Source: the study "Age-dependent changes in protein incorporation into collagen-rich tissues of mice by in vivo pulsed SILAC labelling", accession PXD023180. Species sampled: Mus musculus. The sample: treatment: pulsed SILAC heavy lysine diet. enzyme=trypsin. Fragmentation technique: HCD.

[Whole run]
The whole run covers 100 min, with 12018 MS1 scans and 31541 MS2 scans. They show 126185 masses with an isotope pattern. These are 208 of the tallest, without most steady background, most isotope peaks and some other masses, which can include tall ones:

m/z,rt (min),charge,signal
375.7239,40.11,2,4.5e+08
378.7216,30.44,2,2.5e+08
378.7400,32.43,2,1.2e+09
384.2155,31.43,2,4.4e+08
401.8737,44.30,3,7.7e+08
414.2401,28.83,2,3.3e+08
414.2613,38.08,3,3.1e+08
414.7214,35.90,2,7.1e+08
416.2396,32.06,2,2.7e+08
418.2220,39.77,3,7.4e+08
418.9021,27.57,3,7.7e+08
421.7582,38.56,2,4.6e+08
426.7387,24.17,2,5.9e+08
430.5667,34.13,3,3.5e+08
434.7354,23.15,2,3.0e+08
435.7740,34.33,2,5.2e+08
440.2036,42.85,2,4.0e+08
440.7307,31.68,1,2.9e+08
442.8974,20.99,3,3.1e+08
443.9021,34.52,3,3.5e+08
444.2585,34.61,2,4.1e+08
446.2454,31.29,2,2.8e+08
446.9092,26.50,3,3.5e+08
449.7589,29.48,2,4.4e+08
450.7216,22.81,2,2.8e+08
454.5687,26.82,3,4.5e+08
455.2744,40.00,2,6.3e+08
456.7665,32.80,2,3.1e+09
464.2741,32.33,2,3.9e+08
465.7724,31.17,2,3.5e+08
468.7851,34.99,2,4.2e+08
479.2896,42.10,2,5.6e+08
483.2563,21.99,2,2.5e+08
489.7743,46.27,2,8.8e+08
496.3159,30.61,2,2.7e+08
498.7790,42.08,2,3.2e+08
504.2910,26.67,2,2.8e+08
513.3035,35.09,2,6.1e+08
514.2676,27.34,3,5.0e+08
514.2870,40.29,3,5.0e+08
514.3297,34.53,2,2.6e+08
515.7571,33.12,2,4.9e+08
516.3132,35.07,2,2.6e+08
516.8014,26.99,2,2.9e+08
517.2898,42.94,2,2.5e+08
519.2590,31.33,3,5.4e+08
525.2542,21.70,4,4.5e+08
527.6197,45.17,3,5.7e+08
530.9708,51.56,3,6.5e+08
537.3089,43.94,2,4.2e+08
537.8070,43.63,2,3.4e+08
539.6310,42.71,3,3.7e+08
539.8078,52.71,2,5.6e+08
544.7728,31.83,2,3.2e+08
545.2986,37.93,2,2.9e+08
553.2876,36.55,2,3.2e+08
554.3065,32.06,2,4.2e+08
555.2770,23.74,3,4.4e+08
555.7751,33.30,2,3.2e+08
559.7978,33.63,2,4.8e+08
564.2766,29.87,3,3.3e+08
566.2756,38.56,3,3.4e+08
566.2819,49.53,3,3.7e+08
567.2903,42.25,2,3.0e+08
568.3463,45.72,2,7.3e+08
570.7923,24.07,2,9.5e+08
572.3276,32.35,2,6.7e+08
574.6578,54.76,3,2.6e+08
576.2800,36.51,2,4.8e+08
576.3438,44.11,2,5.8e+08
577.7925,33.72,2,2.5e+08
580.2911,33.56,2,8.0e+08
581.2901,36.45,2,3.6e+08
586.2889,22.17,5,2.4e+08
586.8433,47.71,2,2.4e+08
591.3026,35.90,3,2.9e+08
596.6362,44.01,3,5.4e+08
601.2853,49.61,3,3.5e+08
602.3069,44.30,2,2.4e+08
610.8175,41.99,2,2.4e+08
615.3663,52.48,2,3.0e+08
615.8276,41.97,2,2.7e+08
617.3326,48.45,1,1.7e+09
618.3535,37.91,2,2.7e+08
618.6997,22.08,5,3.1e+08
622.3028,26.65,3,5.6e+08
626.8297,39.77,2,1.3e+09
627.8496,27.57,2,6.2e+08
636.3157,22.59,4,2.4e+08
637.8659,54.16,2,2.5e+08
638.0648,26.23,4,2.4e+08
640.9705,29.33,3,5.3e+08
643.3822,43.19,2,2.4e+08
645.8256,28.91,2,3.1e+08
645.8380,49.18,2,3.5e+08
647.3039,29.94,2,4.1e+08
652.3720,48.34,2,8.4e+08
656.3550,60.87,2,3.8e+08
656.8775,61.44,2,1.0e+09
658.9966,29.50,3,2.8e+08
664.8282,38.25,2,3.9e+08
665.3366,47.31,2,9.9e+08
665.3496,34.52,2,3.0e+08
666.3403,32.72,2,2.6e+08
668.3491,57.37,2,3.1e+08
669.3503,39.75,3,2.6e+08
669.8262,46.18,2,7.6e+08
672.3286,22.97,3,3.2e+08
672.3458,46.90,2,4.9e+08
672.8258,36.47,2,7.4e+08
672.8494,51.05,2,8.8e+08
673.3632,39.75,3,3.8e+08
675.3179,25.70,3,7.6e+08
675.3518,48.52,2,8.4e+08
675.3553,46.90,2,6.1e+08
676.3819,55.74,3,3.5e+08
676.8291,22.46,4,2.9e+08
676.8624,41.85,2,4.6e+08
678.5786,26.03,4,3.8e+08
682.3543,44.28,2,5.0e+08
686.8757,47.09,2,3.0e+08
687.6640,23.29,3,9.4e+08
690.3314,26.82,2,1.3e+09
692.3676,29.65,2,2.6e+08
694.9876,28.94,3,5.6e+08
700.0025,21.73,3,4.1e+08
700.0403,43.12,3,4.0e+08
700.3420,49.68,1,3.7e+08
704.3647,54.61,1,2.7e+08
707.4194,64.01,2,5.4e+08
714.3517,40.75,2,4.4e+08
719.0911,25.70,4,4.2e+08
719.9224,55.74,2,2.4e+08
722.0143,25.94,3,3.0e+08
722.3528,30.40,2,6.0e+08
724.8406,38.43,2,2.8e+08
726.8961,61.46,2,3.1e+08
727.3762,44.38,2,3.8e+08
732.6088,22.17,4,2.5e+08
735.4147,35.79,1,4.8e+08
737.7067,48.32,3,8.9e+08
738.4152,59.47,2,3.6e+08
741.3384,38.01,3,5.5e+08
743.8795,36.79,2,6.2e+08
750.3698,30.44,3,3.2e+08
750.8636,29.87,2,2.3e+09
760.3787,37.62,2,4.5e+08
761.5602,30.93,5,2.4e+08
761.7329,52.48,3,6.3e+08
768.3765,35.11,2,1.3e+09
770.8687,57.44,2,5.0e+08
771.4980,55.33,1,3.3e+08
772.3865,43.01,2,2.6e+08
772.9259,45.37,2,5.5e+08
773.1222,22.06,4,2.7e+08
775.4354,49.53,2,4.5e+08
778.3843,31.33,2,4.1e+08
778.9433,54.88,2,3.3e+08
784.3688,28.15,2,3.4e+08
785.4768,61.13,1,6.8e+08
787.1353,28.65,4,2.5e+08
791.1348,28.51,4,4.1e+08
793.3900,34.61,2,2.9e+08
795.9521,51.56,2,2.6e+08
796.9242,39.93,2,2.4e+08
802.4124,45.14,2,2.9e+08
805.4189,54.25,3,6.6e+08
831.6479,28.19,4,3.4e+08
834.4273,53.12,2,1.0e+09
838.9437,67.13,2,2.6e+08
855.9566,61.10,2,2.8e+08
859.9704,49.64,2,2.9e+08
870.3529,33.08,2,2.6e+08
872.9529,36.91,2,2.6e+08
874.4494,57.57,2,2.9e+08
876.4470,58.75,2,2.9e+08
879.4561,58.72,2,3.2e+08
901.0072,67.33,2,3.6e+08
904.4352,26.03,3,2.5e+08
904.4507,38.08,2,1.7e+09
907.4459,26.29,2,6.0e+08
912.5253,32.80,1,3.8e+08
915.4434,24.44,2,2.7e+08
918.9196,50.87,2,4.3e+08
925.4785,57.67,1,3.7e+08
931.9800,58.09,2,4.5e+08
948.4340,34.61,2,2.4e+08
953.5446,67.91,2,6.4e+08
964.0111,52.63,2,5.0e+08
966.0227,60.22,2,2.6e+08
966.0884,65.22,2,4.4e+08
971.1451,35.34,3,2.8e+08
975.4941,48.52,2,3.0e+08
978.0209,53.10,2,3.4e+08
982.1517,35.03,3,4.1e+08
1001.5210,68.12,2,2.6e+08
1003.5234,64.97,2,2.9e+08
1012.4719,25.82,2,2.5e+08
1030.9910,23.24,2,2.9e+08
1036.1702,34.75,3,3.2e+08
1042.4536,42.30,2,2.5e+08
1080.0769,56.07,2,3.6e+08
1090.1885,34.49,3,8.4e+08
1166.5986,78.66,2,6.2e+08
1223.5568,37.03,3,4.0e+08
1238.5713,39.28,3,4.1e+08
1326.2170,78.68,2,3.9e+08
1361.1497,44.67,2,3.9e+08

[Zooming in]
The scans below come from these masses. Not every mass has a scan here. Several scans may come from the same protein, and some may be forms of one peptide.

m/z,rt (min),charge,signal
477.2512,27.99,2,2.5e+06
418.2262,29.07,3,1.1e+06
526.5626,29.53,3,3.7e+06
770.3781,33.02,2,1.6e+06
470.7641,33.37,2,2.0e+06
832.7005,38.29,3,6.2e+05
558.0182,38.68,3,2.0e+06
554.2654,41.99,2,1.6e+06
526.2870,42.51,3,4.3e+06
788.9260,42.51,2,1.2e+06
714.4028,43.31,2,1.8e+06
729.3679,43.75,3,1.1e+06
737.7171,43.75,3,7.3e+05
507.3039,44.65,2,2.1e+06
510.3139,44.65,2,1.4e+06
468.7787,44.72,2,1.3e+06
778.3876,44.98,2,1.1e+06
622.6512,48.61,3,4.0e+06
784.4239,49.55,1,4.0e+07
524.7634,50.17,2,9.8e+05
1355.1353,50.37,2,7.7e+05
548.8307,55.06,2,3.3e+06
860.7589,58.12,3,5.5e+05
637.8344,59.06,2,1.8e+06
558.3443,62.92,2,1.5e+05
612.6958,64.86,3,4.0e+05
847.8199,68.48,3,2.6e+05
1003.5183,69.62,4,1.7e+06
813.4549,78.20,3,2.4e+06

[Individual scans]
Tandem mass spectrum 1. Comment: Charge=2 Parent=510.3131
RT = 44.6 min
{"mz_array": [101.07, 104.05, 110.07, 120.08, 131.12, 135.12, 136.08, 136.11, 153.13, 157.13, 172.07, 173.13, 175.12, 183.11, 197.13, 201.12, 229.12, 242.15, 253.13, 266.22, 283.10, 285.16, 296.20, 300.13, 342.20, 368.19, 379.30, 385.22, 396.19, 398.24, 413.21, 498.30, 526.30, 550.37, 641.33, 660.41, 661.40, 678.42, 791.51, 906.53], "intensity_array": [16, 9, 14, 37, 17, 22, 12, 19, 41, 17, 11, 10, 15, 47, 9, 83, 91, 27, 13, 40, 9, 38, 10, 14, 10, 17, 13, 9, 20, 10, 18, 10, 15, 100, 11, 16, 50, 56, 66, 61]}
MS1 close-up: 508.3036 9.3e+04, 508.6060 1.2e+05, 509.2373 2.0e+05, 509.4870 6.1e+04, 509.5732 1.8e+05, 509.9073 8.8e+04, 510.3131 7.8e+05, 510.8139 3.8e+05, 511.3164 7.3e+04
Peaks accounted for: 101.07 [immonium Q], 135.12 [y1-H2O+], 136.11 [y1-NH3+], 153.13 [y1+], 172.07 [internal-GN], 201.12 [a2+], 229.12 [b2+], 242.15 [internal-LQ], 266.22 [y2+], 285.16 [internal-GNI], 300.13 [internal-QGN], 342.20 [b3+], 379.30 [y3+], 398.24 [internal-GNIL], 413.21 [internal-LQGN], 550.37 [y5+], 641.33 [b6+], 661.40 [y6-NH3+], 678.42 [y6+], 791.51 [y7+], 906.53 [y8+]
Putative peptide: LDLQGNILK(+6)
Confidence: high
Next best: none

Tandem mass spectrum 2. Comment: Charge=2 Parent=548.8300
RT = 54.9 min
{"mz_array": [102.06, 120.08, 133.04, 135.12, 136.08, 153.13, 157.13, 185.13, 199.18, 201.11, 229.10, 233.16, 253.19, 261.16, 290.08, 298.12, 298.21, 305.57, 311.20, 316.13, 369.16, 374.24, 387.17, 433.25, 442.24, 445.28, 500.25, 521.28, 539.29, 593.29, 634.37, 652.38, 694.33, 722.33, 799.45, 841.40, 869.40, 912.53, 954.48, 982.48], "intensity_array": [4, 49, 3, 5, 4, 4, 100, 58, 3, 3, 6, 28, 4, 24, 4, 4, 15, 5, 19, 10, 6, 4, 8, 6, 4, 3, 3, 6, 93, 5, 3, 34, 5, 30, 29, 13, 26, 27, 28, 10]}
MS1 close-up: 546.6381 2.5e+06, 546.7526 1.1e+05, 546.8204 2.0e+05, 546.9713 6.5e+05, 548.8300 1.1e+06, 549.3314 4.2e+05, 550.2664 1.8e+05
Peaks accounted for: 120.08 [immonium F], 135.12 [y1-H2O+], 153.13 [y1+], 157.13 [a2+], 185.13 [b2+], 201.11 [internal-PM-CO], 229.10 [internal-PM], 233.16 [internal-LF-CO], 261.16 [internal-LF], 298.12 [internal-PMS-H2O], 298.21 [b3+], 311.20 [y3+], 316.13 [internal-PMS], 374.24 [internal-ILF], 387.17 [internal-PMSA], 442.24 [y4+], 445.28 [b4+], 521.28 [y5-H2O+], 539.29 [y5+], 634.37 [y6-H2O+], 652.38 [y6+], 799.45 [y7+], 912.53 [y8+]
Putative peptide: AILFLPMSAK(+6)
Confidence: high
Next best: none

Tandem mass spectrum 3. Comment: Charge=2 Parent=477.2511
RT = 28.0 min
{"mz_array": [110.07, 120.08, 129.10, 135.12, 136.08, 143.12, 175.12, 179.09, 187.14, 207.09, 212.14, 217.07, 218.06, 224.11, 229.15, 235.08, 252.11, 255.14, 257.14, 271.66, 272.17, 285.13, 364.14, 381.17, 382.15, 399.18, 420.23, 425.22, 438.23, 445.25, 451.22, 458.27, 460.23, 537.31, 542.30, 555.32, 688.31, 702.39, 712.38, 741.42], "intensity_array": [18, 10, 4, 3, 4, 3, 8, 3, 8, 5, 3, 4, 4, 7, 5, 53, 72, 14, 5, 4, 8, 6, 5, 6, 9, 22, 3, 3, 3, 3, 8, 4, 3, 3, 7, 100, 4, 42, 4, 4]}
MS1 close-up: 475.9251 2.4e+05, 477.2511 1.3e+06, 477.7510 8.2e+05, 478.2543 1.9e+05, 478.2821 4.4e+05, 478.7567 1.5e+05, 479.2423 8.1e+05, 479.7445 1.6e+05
Peaks accounted for: 110.07 [immonium H], 120.08 [immonium F], 175.12 [y1+], 224.11 [a2+], 235.08 [b2-NH3+], 252.11 [b2+], 255.14 [y2-NH3+], 257.14 [internal-HF-CO], 272.17 [y2+], 285.13 [internal-HF], 381.17 [b3-H2O+], 382.15 [b3-NH3+], 399.18 [b3+], 420.23 [y7++], 458.27 [y4+], 537.31 [y5-H2O+], 555.32 [y5+], 702.39 [y6+]
Putative peptide: NHFPSVPR
Confidence: high
Next best: none

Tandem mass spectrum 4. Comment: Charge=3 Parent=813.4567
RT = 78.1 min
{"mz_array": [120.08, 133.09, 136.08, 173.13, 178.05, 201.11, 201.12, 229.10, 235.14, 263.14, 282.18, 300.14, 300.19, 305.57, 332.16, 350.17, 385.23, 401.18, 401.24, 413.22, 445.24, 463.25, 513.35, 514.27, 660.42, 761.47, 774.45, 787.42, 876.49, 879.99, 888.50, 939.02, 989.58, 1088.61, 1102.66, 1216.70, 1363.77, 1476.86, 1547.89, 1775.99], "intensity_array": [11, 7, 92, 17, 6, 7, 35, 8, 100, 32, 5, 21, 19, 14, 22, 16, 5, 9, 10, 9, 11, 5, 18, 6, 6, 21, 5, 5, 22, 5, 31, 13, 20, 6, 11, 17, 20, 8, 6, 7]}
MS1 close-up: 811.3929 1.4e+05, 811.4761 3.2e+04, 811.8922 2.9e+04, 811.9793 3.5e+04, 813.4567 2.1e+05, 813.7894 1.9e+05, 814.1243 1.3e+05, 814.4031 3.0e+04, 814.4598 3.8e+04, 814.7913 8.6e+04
Peaks accounted for: 120.08 [immonium F], 136.08 [immonium Y], 173.13 [internal-SL-CO], 201.11 [internal-PM-CO], 201.12 [internal-SL], 229.10 [internal-PM], 235.14 [a2+], 263.14 [b2+], 282.18 [internal-VSL-H2O], 300.14 [internal-PMA], 300.19 [internal-VSL], 332.16 [b3-H2O+], 350.17 [b3+], 401.18 [internal-TPMA], 401.24 [internal-SLVT], 413.22 [internal-PMAL], 445.24 [b4-H2O+], 463.25 [b4+], 513.35 [y4+], 660.42 [y5+], 761.47 [y6+], 774.45 [y13++], 876.49 [y7+], 879.99 [y15-NH3++], 888.50 [y15++], 939.02 [y16++], 989.58 [y8+], 1088.61 [y19++], 1102.66 [y9+], 1216.70 [y10+], 1363.77 [y11+], 1476.86 [y12+], 1547.89 [y13+], 1775.99 [y15+]
Putative peptide: YVSLVTPMALFNLIDTFPLRK
Confidence: high
Next best: none

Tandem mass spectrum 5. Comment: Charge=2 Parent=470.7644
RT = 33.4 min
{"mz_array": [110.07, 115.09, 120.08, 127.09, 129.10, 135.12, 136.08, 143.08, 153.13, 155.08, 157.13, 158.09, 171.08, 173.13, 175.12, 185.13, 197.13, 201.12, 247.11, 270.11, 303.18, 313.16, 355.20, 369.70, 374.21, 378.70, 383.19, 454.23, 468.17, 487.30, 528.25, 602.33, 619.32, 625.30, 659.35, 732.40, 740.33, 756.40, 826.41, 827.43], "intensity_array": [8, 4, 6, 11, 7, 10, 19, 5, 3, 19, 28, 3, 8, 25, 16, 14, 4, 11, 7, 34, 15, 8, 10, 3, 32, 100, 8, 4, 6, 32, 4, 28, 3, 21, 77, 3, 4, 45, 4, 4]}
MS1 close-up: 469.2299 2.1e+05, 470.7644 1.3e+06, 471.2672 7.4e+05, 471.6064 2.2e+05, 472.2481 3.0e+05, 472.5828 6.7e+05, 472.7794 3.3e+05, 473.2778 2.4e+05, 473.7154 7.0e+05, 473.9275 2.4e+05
Peaks accounted for: 127.09 [internal-PG-CO], 155.08 [internal-PG], 157.13 [a2+], 158.09 [y1-NH3+], 175.12 [y1+], 185.13 [b2+], 270.11 [internal-PGD], 303.18 [y3+], 369.70 [y8-H2O++], 374.21 [y4+], 378.70 [y8++], 383.19 [internal-PGDL], 454.23 [b5+], 487.30 [y5+], 602.33 [y6+], 659.35 [y7+], 756.40 [y8+], 827.43 [y9+]
Putative peptide: LAPGDLAGAR
Confidence: high
Next best: none

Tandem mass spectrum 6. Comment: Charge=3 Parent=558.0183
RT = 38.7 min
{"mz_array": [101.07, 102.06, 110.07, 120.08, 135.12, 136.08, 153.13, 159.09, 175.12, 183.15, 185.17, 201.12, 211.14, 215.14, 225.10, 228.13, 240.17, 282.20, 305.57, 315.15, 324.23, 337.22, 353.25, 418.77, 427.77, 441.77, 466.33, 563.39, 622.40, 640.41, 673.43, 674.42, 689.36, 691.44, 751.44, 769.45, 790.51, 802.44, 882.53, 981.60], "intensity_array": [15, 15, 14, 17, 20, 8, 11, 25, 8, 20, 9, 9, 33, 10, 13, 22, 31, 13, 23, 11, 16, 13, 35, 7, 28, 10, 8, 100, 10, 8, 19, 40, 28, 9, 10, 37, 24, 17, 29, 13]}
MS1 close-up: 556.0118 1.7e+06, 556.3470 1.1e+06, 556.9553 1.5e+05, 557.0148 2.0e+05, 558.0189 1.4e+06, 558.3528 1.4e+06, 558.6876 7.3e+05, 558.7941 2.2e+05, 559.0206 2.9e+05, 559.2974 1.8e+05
Peaks accounted for: 101.07 [immonium Q], 102.06 [immonium E], 135.12 [b2++], 153.13 [y1+], 183.15 [internal-PI-CO], 201.12 [internal-IS], 211.14 [internal-PI], 228.13 [internal-VQ], 240.17 [y2+], 282.20 [y5++], 324.23 [internal-PII], 337.22 [y6-H2O++], 353.25 [y3+], 441.77 [b7++], 466.33 [y4+], 563.39 [y5+], 622.40 [b5-H2O+], 673.43 [y6-H2O+], 674.42 [y6-NH3+], 691.44 [y6+], 751.44 [b6-H2O+], 769.45 [b6+], 790.51 [y7+], 882.53 [b7+], 981.60 [b8+]
Putative peptide: K(+6)K(+6)ELEEIVQPIISK(+6)
Confidence: high
Next best: none

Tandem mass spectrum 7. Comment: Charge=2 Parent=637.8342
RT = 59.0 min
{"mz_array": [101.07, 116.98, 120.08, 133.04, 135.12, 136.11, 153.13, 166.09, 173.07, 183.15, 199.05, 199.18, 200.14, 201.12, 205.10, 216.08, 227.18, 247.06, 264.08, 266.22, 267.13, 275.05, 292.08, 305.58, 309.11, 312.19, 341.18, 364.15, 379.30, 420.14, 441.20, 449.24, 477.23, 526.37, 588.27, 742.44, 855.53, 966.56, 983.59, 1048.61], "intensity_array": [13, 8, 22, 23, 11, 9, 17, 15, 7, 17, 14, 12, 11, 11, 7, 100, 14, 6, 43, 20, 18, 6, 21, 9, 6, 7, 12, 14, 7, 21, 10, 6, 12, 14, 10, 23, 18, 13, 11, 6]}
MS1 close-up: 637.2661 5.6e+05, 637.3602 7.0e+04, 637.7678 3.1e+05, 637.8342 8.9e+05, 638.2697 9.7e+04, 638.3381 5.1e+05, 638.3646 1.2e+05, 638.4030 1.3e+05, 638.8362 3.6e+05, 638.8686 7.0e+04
Peaks accounted for: 101.07 [immonium Q], 120.08 [immonium F], 133.04 [a1+], 135.12 [y1-H2O+], 136.11 [y1-NH3+], 153.13 [y1+], 199.18 [internal-IL-CO], 227.18 [internal-IL], 264.08 [a2+], 266.22 [y2+], 292.08 [b2+], 364.15 [internal-TDF], 379.30 [y3+], 420.14 [b3+], 477.23 [internal-LTDF], 526.37 [y4+], 742.44 [y6+], 855.53 [y7+], 966.56 [y8-NH3+], 983.59 [y8+]
Putative peptide: C(cam)MQLTDFILK(+6)
Confidence: high
Next best: none

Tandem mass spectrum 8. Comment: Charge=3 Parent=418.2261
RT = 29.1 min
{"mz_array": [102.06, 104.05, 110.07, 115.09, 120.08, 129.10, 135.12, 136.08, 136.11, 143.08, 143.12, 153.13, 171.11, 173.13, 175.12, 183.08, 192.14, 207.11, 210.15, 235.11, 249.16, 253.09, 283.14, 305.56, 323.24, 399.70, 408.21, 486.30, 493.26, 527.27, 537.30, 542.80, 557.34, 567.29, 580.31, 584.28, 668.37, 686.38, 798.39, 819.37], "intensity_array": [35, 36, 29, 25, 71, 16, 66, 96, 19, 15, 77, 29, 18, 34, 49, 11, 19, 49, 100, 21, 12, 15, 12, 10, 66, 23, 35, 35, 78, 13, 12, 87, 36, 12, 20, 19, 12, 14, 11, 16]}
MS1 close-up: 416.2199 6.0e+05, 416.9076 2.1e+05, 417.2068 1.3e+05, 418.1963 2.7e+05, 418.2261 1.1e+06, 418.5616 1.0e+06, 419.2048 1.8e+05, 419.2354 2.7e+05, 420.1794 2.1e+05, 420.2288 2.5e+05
Peaks accounted for: 102.06 [immonium E], 104.05 [immonium M], 135.12 [y1-H2O+], 136.08 [immonium Y], 136.11 [y1-NH3+], 153.13 [y1+], 192.14 [y2-H2O+], 210.15 [y2+], 323.24 [y3+], 486.30 [y4+], 557.34 [y5+], 567.29 [b5+], 668.37 [y6-H2O+], 686.38 [y6+]
Putative peptide: MK(+6)ETAEAYLGK(+6)
Confidence: high
Next best: none

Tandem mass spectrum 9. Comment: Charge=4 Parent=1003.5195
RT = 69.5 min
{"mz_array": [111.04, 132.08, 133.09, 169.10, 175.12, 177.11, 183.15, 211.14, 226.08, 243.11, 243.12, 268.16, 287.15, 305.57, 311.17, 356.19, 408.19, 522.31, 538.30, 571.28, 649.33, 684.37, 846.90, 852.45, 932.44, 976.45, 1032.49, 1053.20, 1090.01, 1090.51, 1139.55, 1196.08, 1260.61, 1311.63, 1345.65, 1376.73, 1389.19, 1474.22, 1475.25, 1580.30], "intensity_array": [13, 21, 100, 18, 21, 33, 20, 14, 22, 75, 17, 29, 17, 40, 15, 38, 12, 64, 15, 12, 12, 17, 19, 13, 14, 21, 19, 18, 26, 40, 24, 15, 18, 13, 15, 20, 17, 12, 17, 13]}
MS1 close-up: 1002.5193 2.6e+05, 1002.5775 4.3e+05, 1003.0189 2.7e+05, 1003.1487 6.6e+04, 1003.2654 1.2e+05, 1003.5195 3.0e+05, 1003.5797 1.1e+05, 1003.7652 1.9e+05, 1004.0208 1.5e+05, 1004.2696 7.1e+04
Peaks accounted for: 169.10 [internal-PA], 175.12 [y1+], 183.15 [internal-LP-CO], 211.14 [internal-LP], 226.08 [b2-NH3+], 243.11 [b2+], 268.16 [internal-PLG], 356.19 [b3+], 522.31 [y4+], 571.28 [b5+], 684.37 [b6+], 846.90 [y13++], 852.45 [b8+], 932.44 [y15++], 1032.49 [y17++], 1053.20 [y28+++], 1090.01 [y18++], 1090.51 [y18++ 13C], 1139.55 [y19++], 1196.08 [y20++], 1260.61 [y21++], 1311.63 [y10+], 1345.65 [y23++], 1389.19 [y24++], 1474.22 [y26++]
Putative peptide: NQLQSLPAPLGLSGLELVDLSGNPFHC(cam)DC(cam)QLLPLHR selected as M+2
Confidence: high
Next best: none

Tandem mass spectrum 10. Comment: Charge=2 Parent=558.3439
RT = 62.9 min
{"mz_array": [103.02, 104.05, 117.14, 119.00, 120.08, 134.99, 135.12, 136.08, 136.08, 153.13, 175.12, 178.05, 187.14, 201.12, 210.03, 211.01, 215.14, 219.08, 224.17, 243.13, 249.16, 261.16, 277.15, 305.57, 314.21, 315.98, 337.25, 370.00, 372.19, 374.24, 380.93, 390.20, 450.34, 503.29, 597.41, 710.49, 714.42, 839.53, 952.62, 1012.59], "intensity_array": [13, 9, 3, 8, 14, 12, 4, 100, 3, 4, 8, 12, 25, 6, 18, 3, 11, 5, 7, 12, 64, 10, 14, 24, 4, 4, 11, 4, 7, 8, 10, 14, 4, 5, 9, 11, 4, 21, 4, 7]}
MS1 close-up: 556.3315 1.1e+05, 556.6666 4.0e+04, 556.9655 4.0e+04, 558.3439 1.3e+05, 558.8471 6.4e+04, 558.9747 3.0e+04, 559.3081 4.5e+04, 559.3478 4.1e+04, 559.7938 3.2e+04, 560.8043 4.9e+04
Peaks accounted for: 120.08 [immonium F], 135.12 [y1-H2O+], 136.08 [immonium Y], 153.13 [y1+], 215.14 [internal-LE-CO], 224.17 [y2+], 243.13 [internal-LE], 249.16 [a2+], 261.16 [internal-LF], 277.15 [b2+], 337.25 [y3+], 372.19 [internal-ELF-H2O], 374.24 [internal-LFL], 390.20 [internal-ELF], 450.34 [y4+], 503.29 [internal-LELF], 597.41 [y5+], 710.49 [y6+], 839.53 [y7+], 952.62 [y8+]
Putative peptide: YLELFLLAK(+6)
Confidence: high
Next best: none

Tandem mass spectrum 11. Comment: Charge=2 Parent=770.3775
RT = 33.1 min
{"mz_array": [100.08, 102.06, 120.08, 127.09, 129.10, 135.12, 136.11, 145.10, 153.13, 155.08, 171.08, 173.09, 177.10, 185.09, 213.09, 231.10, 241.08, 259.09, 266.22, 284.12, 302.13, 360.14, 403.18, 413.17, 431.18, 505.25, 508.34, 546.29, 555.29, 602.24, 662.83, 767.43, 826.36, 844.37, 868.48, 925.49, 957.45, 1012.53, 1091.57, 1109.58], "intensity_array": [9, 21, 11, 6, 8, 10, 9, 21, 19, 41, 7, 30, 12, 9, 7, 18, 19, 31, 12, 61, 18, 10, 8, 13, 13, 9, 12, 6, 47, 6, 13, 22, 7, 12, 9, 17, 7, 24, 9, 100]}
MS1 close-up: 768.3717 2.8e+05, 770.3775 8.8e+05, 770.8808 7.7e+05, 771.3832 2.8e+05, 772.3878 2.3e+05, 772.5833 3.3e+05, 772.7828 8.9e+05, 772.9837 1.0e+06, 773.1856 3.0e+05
Peaks accounted for: 102.06 [immonium E], 135.12 [y1-H2O+], 136.11 [y1-NH3+], 145.10 [a2+], 153.13 [y1+], 155.08 [b2-H2O+], 173.09 [b2+], 185.09 [internal-PS], 213.09 [internal-TE-H2O], 231.10 [internal-TE], 241.08 [internal-EE-H2O], 259.09 [internal-EE], 266.22 [y2+], 284.12 [b3-H2O+], 302.13 [b3+], 360.14 [internal-TEE], 403.18 [a4+], 413.17 [b4-H2O+], 431.18 [b4+], 508.34 [y4+], 546.29 [y11-H2O++], 555.29 [y11++], 767.43 [y7+], 868.48 [y8+], 925.49 [y9+], 1012.53 [y10+], 1091.57 [y11-H2O+], 1109.58 [y11+]
Putative peptide: ATEEPSGTGSDELIK(+6)
Confidence: high
Next best: none

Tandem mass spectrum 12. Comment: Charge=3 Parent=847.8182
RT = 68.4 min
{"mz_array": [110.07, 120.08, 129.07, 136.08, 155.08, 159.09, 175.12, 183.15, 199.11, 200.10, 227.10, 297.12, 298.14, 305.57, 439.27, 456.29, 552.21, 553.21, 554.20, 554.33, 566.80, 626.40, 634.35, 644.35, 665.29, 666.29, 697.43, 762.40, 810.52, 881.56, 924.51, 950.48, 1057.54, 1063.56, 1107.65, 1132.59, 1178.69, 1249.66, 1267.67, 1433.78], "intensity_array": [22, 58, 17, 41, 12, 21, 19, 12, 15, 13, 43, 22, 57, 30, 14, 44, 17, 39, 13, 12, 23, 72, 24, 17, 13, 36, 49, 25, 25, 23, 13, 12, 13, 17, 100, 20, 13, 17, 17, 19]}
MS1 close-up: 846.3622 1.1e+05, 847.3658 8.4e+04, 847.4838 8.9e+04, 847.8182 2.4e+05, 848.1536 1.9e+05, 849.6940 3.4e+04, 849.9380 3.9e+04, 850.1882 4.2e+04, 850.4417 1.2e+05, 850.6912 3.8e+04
Peaks accounted for: 110.07 [immonium H], 129.07 [internal-AG], 159.09 [immonium W], 175.12 [y1+], 199.11 [internal-PE-CO], 227.10 [internal-PE], 298.14 [internal-APE], 439.27 [y4-NH3+], 456.29 [y4+], 554.33 [y11++], 566.80 [b10-H2O++], 626.40 [y6+], 697.43 [y7+], 810.52 [y8+], 881.56 [y9+], 950.48 [b8+], 1063.56 [b9+], 1107.65 [y11+], 1132.59 [b10-H2O+], 1178.69 [y12+], 1249.66 [b11+], 1433.78 [b13+]
Putative peptide: WLQLSHNALSVLAPEALAGLPALR selected as M+1
Confidence: fairly high
Next best: none

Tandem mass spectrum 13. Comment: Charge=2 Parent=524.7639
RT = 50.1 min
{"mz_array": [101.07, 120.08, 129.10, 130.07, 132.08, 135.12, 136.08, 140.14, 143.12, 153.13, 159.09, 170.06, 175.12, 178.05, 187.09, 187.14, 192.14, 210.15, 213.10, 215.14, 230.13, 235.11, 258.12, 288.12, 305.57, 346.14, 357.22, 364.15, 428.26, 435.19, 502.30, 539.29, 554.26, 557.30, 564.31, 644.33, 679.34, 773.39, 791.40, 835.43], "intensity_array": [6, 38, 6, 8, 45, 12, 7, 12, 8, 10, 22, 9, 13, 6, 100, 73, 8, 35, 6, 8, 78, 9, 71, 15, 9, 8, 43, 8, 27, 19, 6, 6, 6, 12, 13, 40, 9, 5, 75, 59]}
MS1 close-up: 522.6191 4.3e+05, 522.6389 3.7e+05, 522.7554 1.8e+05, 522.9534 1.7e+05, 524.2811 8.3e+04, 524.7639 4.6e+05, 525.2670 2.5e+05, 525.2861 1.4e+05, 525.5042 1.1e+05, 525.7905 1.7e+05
Peaks accounted for: 120.08 [immonium F], 135.12 [y1-H2O+], 153.13 [y1+], 159.09 [immonium W], 192.14 [y2-H2O+], 210.15 [y2+], 230.13 [a2+], 235.11 [internal-FS], 258.12 [b2+], 288.12 [internal-SEA], 346.14 [internal-FSE-H2O], 357.22 [y3+], 364.15 [internal-FSE], 428.26 [y4+], 435.19 [internal-FSEA], 539.29 [y5-H2O+], 557.30 [y5+], 644.33 [y6+], 773.39 [y7-H2O+], 791.40 [y7+]
Putative peptide: AWFSEAFGK(+6)
Confidence: high
Next best: none

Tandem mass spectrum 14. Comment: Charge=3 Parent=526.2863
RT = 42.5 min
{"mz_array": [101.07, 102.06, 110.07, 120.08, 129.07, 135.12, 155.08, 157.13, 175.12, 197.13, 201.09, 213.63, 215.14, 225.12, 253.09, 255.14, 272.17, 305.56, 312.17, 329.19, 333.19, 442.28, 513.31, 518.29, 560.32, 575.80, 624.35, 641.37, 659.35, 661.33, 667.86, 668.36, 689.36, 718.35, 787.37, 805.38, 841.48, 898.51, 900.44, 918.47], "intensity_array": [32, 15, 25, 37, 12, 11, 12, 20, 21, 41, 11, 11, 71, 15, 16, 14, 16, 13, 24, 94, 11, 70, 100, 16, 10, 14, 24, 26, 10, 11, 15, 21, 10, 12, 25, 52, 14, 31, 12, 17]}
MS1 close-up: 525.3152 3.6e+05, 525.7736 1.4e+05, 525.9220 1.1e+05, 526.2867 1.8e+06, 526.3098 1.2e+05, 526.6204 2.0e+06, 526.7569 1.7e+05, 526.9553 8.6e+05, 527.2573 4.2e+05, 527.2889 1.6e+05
Peaks accounted for: 101.07 [immonium Q], 102.06 [a1+], 110.07 [immonium H], 155.08 [internal-GP], 175.12 [y1+], 215.14 [a2+], 225.12 [b2-H2O+], 253.09 [internal-DH], 255.14 [y2-NH3+], 272.17 [y2+], 312.17 [y3-NH3+], 329.19 [y3+], 442.28 [y4+], 513.31 [y5+], 518.29 [y10++], 575.80 [y11++], 624.35 [y6-NH3+], 641.37 [y6+], 659.35 [y13-NH3++], 661.33 [b6-H2O+], 667.86 [y13++], 668.36 [y13++ 13C], 718.35 [b7-H2O+], 805.38 [b8-H2O+], 841.48 [y8+], 898.51 [y9+], 918.47 [b9-H2O+]
Putative peptide: ELALDHGSLQALGPR
Confidence: high
Next best: none

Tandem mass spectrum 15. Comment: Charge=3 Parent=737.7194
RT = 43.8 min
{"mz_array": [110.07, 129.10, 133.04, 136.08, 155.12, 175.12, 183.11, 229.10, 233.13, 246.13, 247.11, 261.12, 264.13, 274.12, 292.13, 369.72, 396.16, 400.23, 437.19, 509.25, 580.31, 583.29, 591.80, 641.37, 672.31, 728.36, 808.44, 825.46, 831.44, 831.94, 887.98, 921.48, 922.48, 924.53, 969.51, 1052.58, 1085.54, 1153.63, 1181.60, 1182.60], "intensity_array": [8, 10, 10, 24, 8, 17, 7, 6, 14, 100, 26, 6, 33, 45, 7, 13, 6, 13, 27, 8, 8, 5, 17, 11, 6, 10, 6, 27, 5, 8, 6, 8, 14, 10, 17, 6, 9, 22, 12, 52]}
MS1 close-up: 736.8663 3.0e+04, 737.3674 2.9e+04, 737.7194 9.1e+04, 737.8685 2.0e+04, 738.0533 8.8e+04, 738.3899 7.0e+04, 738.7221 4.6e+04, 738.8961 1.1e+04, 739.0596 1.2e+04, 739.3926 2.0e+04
Peaks accounted for: 110.07 [immonium H], 133.04 [a1+], 136.08 [immonium Y], 175.12 [y1+], 246.13 [a2+], 274.12 [b2+], 369.72 [y8++], 396.16 [internal-SGNH], 400.23 [y4+], 437.19 [b3+], 641.37 [y7+], 728.36 [b13-H2O++], 825.46 [y9+], 831.44 [y17++], 831.94 [y17++ 13C], 887.98 [y18++], 924.53 [y10+], 969.51 [y19++], 1052.58 [y11+], 1153.63 [y12+]
Putative peptide: C(cam)LYLSGNHITQVSPGALGPAR
Confidence: high
Next best: none

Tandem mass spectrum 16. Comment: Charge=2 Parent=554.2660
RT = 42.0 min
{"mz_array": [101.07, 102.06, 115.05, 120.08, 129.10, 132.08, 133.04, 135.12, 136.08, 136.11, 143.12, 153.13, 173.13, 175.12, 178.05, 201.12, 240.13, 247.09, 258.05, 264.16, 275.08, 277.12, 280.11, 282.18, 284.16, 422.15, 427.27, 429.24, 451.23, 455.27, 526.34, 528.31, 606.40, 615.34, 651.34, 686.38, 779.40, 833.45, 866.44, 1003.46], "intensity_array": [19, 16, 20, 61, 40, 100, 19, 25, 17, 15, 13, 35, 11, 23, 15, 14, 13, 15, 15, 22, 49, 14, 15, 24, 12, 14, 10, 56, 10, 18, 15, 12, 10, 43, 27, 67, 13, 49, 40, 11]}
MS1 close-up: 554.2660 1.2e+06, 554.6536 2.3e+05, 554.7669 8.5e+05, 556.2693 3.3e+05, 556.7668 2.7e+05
Peaks accounted for: 102.06 [immonium E], 120.08 [immonium F], 133.04 [immonium C(cam)], 135.12 [y1-H2O+], 136.11 [y1-NH3+], 153.13 [y1+], 247.09 [a2+], 258.05 [b2-NH3+], 264.16 [y2-H2O+], 275.08 [b2+], 277.12 [internal-FE], 282.18 [y2+], 422.15 [b3+], 429.24 [y3+], 528.31 [y4+], 615.34 [y5+], 686.38 [y6+], 833.45 [y7+]
Putative peptide: NC(cam)FASVFEK(+6)
Confidence: high
Next best: none

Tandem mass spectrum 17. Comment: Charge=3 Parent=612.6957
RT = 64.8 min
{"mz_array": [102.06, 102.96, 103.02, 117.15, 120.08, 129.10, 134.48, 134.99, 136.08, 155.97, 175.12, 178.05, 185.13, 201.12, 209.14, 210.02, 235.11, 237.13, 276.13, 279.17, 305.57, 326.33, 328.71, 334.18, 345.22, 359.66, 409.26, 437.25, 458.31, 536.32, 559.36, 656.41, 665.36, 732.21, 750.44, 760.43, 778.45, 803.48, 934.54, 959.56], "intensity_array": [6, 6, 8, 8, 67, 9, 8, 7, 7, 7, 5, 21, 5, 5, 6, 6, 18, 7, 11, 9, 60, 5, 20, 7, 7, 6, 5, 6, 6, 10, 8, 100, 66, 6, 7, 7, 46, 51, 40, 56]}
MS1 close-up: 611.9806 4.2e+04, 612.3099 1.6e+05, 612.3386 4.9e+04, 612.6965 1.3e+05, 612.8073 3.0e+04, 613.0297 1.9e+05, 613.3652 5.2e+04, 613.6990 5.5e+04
Peaks accounted for: 102.06 [immonium E], 120.08 [immonium F], 175.12 [y1+], 201.12 [internal-VT], 209.14 [a2+], 237.13 [b2+], 328.71 [y6++], 345.22 [y3+], 409.26 [a4+], 437.25 [b4+], 458.31 [y4+], 536.32 [b5+], 559.36 [y5+], 656.41 [y6+], 665.36 [b6+], 750.44 [a7+], 760.43 [b7-H2O+], 778.45 [b7+], 803.48 [y7+], 934.54 [b9+], 959.56 [y9+]
Putative peptide: HVTVVELVGVFPTLIGR
Confidence: high
Next best: none

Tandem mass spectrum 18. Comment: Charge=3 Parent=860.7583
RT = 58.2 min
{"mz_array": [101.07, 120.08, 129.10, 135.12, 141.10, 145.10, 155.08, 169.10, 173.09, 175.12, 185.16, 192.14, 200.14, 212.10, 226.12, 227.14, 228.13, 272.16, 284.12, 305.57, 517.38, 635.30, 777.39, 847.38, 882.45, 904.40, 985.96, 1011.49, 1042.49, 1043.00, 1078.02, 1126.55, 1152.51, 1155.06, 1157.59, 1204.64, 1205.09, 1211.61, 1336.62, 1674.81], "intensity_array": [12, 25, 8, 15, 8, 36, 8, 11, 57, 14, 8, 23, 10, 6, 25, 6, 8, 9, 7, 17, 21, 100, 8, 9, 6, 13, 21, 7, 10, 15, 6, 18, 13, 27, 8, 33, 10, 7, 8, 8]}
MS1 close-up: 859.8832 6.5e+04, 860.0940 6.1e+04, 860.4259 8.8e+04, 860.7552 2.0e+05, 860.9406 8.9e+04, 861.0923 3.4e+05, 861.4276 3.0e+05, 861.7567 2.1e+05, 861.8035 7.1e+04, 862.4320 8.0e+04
Peaks accounted for: 120.08 [immonium F], 141.10 [internal-PA-CO], 145.10 [a2+], 155.08 [b2-H2O+], 169.10 [internal-PA], 173.09 [b2+], 175.12 [y1+], 226.12 [internal-GPA], 228.13 [internal-AVG], 272.16 [b3+], 635.30 [y5+], 847.38 [y7+], 904.40 [y8+], 985.96 [y17++], 1042.49 [y18++], 1043.00 [y18++ 13C], 1078.02 [y19++], 1126.55 [y20++], 1152.51 [y10+], 1155.06 [y21++]
Putative peptide: TAVGPALAAYRLEDTFGPDPTMMR
Confidence: fairly high
Next best: none

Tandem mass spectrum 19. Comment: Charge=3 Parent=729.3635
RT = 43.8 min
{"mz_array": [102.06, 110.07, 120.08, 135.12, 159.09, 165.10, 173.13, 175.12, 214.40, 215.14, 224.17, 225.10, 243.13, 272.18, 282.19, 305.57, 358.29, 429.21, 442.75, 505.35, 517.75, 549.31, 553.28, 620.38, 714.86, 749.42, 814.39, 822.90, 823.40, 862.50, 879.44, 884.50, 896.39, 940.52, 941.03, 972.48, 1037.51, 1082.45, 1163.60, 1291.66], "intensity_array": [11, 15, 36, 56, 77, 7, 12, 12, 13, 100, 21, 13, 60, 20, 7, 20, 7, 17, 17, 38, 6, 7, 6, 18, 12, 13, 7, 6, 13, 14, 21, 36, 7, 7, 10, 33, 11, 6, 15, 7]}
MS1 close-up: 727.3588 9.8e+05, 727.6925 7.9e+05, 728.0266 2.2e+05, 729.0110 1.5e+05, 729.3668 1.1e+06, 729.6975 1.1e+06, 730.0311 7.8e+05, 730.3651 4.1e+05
Peaks accounted for: 102.06 [immonium E], 110.07 [immonium H], 120.08 [immonium F], 135.12 [y1-H2O+], 159.09 [immonium W], 215.14 [a2+], 224.17 [y2+], 225.10 [internal-SH], 243.13 [b2+], 282.19 [internal-FK(+6)], 358.29 [y3+], 429.21 [b3+], 505.35 [y4+], 620.38 [y5+], 714.86 [y12++], 749.42 [y6+], 822.90 [y14++], 862.50 [y7+], 879.44 [y15++], 972.48 [y16++], 1163.60 [y10+], 1291.66 [y11+]
Putative peptide: IEWLESHQDADIEDFK(+6)AK(+6)
Confidence: high
Next best: none

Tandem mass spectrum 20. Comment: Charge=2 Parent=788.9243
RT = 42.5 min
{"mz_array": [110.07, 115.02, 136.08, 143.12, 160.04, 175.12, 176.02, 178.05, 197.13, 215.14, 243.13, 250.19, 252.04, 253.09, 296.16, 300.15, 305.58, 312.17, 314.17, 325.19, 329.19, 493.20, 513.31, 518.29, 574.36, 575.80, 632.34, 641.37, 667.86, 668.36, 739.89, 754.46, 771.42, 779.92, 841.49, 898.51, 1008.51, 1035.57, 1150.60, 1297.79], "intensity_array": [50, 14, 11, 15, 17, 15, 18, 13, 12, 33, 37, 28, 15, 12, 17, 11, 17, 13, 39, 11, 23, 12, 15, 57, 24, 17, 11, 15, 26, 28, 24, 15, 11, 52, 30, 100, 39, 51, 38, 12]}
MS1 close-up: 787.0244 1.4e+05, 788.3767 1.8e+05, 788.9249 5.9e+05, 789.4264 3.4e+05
Same neutral mass as scan 14, in a different charge state and at about the same time. Shared peaks include scan 14's y3+, y5+, y6+, y8+, y9+, y10++, y11++ and y13++.
Peaks accounted for: 110.07 [immonium H], 175.12 [y1+], 215.14 [a2+], 243.13 [b2+], 253.09 [internal-DH], 296.16 [b3-H2O+], 300.15 [internal-ALD], 312.17 [y3-NH3+], 314.17 [b3+], 329.19 [y3+], 513.31 [y5+], 518.29 [y10++], 575.80 [y11++], 632.34 [y12++], 641.37 [y6+], 667.86 [y13++], 668.36 [y13++ 13C], 754.46 [y7+], 779.92 [precursor-H2O++], 841.49 [y8+], 898.51 [y9+], 1035.57 [y10+], 1150.60 [y11+]
Putative peptide: ELALDHGSLQALGPR
Confidence: high
Next best: none

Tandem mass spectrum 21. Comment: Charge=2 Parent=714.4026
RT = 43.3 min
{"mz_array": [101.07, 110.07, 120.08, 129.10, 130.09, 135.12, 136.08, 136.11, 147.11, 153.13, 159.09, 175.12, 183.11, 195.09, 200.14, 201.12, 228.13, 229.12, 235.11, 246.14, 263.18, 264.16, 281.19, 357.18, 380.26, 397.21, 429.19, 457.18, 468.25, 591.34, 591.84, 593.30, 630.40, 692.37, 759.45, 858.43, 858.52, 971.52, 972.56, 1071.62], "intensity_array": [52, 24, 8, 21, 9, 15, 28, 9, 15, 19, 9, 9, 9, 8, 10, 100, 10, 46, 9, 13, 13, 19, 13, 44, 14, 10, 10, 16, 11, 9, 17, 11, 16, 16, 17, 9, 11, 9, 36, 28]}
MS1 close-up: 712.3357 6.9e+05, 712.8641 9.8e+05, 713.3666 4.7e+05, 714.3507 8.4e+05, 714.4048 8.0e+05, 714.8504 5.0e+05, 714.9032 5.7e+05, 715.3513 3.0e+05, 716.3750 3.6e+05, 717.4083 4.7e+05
Peaks accounted for: 101.07 [immonium Q], 110.07 [immonium H], 135.12 [y1-H2O+], 136.11 [y1-NH3+], 153.13 [y1+], 200.14 [internal-QV-CO], 201.12 [a2+], 228.13 [internal-QV], 229.12 [b2+], 263.18 [y2-H2O+], 264.16 [y2-NH3+], 281.19 [y2+], 357.18 [b3+], 380.26 [y3+], 591.34 [y10-H2O++], 591.84 [y10-NH3++], 630.40 [y5+], 759.45 [y6+], 858.52 [y7+], 972.56 [y8+], 1071.62 [y9+]
Putative peptide: DLQVNVEHLVQK(+6)
Confidence: high
Next best: none

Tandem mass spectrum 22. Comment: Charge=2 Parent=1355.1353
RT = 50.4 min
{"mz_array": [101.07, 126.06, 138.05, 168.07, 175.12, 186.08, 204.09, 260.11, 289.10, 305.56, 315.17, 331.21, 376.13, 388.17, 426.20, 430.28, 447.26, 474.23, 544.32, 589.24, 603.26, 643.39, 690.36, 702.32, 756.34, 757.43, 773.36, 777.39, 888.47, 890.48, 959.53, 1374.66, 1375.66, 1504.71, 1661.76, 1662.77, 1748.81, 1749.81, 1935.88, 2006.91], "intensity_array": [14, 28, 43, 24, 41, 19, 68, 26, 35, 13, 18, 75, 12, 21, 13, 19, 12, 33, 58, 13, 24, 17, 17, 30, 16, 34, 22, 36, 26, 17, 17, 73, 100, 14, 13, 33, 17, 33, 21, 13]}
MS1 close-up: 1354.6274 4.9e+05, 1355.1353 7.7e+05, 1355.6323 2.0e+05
Peaks accounted for: 101.07 [immonium Q], 175.12 [y1+], 260.11 [b2+], 289.10 [internal-C(cam)Q], 315.17 [internal-SNL], 331.21 [y3+], 376.13 [internal-C(cam)QS], 388.17 [b3+], 430.28 [y4+], 544.32 [y5+], 589.24 [b5+], 643.39 [y6+], 702.32 [b6+], 756.34 [b7-NH3+], 757.43 [y7+], 773.36 [b7+], 888.47 [y8+], 1374.66 [y13+], 1375.66 [y13+ 13C], 1748.81 [y17+], 1749.81 [y17+ 13C]
Putative peptide: VC(cam)QSNLAWSGTEPSC(cam)AAMNVNVGVR selected as M+2
Confidence: fairly high
Next best: none

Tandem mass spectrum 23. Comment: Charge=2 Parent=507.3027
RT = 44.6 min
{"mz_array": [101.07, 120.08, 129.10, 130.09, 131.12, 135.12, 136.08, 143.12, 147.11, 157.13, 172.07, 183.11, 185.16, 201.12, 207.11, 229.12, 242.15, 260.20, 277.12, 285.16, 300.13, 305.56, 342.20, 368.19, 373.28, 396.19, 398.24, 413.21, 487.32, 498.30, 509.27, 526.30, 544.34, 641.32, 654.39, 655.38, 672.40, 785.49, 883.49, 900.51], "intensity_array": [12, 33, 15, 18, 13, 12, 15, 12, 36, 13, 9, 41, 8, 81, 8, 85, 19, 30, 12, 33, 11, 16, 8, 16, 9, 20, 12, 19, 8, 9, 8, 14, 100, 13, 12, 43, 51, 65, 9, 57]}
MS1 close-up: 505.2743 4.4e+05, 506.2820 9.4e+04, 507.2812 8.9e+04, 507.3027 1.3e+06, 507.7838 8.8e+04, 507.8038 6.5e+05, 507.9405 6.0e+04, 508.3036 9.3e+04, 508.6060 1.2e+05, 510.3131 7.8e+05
Against scan 1, the neutral mass is about 6.02 Da lighter. Shared peaks include scan 1's b2+, b3+ and b6+. Moved by the same mass: scan 1's y1+ to 147.11, y2+ to 260.20, y3+ to 373.28, y5+ to 544.34, y6+ to 672.40.
Peaks accounted for: 101.07 [immonium Q], 129.10 [y1-H2O+], 130.09 [y1-NH3+], 147.11 [y1+], 172.07 [internal-GN], 201.12 [a2+], 229.12 [b2+], 242.15 [internal-LQ], 260.20 [y2+], 285.16 [internal-GNI], 300.13 [internal-QGN], 342.20 [b3+], 373.28 [y3+], 398.24 [internal-GNIL], 413.21 [internal-LQGN], 487.32 [y4+], 498.30 [precursor-H2O++], 509.27 [b5-H2O+], 544.34 [y5+], 641.32 [b6+], 655.38 [y6-NH3+], 672.40 [y6+], 785.49 [y7+], 883.49 [y8-NH3+], 900.51 [y8+]
Putative peptide: LDLQGNILK
Confidence: high
Next best: none

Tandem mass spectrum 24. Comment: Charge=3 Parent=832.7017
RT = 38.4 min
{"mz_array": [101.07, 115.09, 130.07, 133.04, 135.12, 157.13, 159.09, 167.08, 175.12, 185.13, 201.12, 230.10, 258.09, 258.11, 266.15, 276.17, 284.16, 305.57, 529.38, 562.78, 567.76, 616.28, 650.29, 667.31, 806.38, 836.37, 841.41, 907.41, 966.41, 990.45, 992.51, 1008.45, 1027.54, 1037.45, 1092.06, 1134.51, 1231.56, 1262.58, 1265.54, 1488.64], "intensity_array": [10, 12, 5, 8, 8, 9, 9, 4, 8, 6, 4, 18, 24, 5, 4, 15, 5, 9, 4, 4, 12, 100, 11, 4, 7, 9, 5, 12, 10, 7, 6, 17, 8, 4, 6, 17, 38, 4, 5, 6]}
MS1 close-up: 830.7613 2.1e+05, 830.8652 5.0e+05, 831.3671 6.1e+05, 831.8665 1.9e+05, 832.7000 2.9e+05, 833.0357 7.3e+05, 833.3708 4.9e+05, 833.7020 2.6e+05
Peaks accounted for: 133.04 [immonium C(cam)], 159.09 [immonium W], 167.08 [b2-H2O+], 175.12 [y1+], 230.10 [internal-PC(cam)-CO], 258.09 [internal-PC(cam)], 258.11 [internal-GEA], 266.15 [internal-PPA], 276.17 [y2+], 567.76 [y10++], 616.28 [y11++], 650.29 [b7+], 806.38 [y7+], 836.37 [b8+], 907.41 [b9+], 966.41 [y8+], 990.45 [b10-H2O+], 1008.45 [b10+], 1037.45 [y9+], 1134.51 [y10+], 1231.56 [y11+], 1265.54 [b12+], 1488.64 [y13+]
Putative peptide: SPHGEAAWATPC(cam)PPAC(cam)AC(cam)VAETR
Confidence: high
Next best: none

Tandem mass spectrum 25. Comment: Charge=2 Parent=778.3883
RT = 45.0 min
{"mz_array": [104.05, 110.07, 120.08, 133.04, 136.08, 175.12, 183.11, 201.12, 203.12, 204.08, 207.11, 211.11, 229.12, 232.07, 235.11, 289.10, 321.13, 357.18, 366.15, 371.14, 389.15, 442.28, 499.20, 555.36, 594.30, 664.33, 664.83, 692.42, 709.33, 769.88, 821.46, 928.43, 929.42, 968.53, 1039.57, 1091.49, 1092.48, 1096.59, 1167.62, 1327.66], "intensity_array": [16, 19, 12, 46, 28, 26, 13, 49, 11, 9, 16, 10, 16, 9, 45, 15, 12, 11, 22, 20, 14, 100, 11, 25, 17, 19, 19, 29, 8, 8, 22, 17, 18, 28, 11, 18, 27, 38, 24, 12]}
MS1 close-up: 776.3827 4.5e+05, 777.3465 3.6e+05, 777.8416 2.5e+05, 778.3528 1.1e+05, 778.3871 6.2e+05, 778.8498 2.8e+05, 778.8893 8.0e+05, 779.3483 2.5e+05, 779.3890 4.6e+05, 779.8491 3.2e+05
Peaks accounted for: 110.07 [immonium H], 120.08 [immonium F], 133.04 [immonium C(cam)], 175.12 [y1+], 201.12 [a2+], 204.08 [internal-C(cam)A-CO], 211.11 [b2-H2O+], 229.12 [b2+], 232.07 [internal-C(cam)A], 289.10 [internal-C(cam)AG], 371.14 [b3-H2O+], 389.15 [b3+], 442.28 [y4+], 499.20 [b5-H2O+], 555.36 [y5+], 664.33 [y12++], 664.83 [y12++ 13C], 692.42 [y6+], 821.46 [y7+], 968.53 [y8+], 1039.57 [y9+], 1096.59 [y10+], 1167.62 [y11+], 1327.66 [y12+]
Putative peptide: EVC(cam)AGAFEHLPGLR
Confidence: high
Next best: none

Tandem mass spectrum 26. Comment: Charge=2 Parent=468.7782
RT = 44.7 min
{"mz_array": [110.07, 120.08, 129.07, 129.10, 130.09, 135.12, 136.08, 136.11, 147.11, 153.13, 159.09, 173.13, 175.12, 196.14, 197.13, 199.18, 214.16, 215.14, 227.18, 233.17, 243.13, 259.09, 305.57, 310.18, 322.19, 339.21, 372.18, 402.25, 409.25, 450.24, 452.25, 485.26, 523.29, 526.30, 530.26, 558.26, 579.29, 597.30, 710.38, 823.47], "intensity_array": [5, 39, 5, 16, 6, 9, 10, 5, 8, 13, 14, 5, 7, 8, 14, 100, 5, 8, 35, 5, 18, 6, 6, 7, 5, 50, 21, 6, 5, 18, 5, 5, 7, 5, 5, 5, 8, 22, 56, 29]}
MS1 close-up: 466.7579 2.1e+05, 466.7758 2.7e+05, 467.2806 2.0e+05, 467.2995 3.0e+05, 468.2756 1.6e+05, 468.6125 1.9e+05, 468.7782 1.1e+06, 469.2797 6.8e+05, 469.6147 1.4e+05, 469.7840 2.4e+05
Peaks accounted for: 135.12 [y1-H2O+], 136.11 [y1-NH3+], 153.13 [y1+], 159.09 [immonium W], 199.18 [a2+], 215.14 [internal-IE-CO], 227.18 [b2+], 243.13 [internal-IE], 259.09 [internal-EE], 322.19 [y2-NH3+], 339.21 [y2+], 372.18 [internal-IEE], 450.24 [y3-H2O+], 485.26 [internal-LIEE], 558.26 [internal-IEEW], 579.29 [y4-H2O+], 597.30 [y4+], 710.38 [y5+], 823.47 [y6+]
Putative peptide: ILIEEWK(+6)
Confidence: high
Next best: none

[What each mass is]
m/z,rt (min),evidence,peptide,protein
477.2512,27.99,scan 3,NHFPSVPR,Chadl
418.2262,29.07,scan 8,MK(+6)ETAEAYLGK(+6),Hspa5
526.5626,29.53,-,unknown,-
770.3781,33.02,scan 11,ATEEPSGTGSDELIK(+6),Cavin1
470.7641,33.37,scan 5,LAPGDLAGAR,Chadl
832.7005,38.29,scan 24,SPHGEAAWATPC(cam)PPAC(cam)AC(cam)VAETR,Chadl
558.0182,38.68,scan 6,K(+6)K(+6)ELEEIVQPIISK(+6),Hspa5
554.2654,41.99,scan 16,NC(cam)FASVFEK(+6),Arpc2
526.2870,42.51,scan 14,ELALDHGSLQALGPR,Chadl
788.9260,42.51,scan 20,ELALDHGSLQALGPR,Chadl
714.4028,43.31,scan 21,DLQVNVEHLVQK(+6),Pfkm
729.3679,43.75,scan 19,IEWLESHQDADIEDFK(+6)AK(+6),Hspa5
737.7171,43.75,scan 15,C(cam)LYLSGNHITQVSPGALGPAR,Chadl
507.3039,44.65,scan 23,LDLQGNILK,Chadl
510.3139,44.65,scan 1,LDLQGNILK(+6),Chadl
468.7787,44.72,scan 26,ILIEEWK(+6),Prkcsh
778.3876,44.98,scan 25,EVC(cam)AGAFEHLPGLR,Tpbg
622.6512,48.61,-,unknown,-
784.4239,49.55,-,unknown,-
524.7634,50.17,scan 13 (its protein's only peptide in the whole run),AWFSEAFGK(+6),Apoc1 (rests on one peptide)
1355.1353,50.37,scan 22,VC(cam)QSNLAWSGTEPSC(cam)AAMNVNVGVR selected as M+2,Srpx
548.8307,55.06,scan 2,AILFLPMSAK(+6),Fgf2
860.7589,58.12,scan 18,TAVGPALAAYRLEDTFGPDPTMMR,Ccn2
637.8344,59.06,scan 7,C(cam)MQLTDFILK(+6),Rpl14
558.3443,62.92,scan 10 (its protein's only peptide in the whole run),YLELFLLAK(+6),Mybbp1a (rests on one peptide)
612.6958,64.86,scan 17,HVTVVELVGVFPTLIGR,Srpx
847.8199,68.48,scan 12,WLQLSHNALSVLAPEALAGLPALR selected as M+1,Chadl
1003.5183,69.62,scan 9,NQLQSLPAPLGLSGLELVDLSGNPFHC(cam)DC(cam)QLLPLHR selected as M+2,Chadl
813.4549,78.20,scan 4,YVSLVTPMALFNLIDTFPLRK,Srpx

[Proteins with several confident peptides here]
- Scans 1, 3, 5, 9, 12, 14, 15, 20, 23 and 24: 8 peptides of Chondroadherin-like protein (Chadl, E9Q7T7). These scans cover residues 66-74, 185-208, 257-271, 384-406, 434-441, 535-544, 548-568 and 652-687 of its 748 residues.
- Scans 4, 17 and 22: 3 peptides of Sushi-repeat-containing protein SRPX (Srpx, Q9R0M3). These scans cover residues 303-327, 373-389 and 429-449 of its 464 residues.
- Scans 6, 8 and 19: 3 peptides of Endoplasmic reticulum chaperone BiP (Hspa5, P20029). These scans cover residues 154-164 and 603-634 of its 655 residues.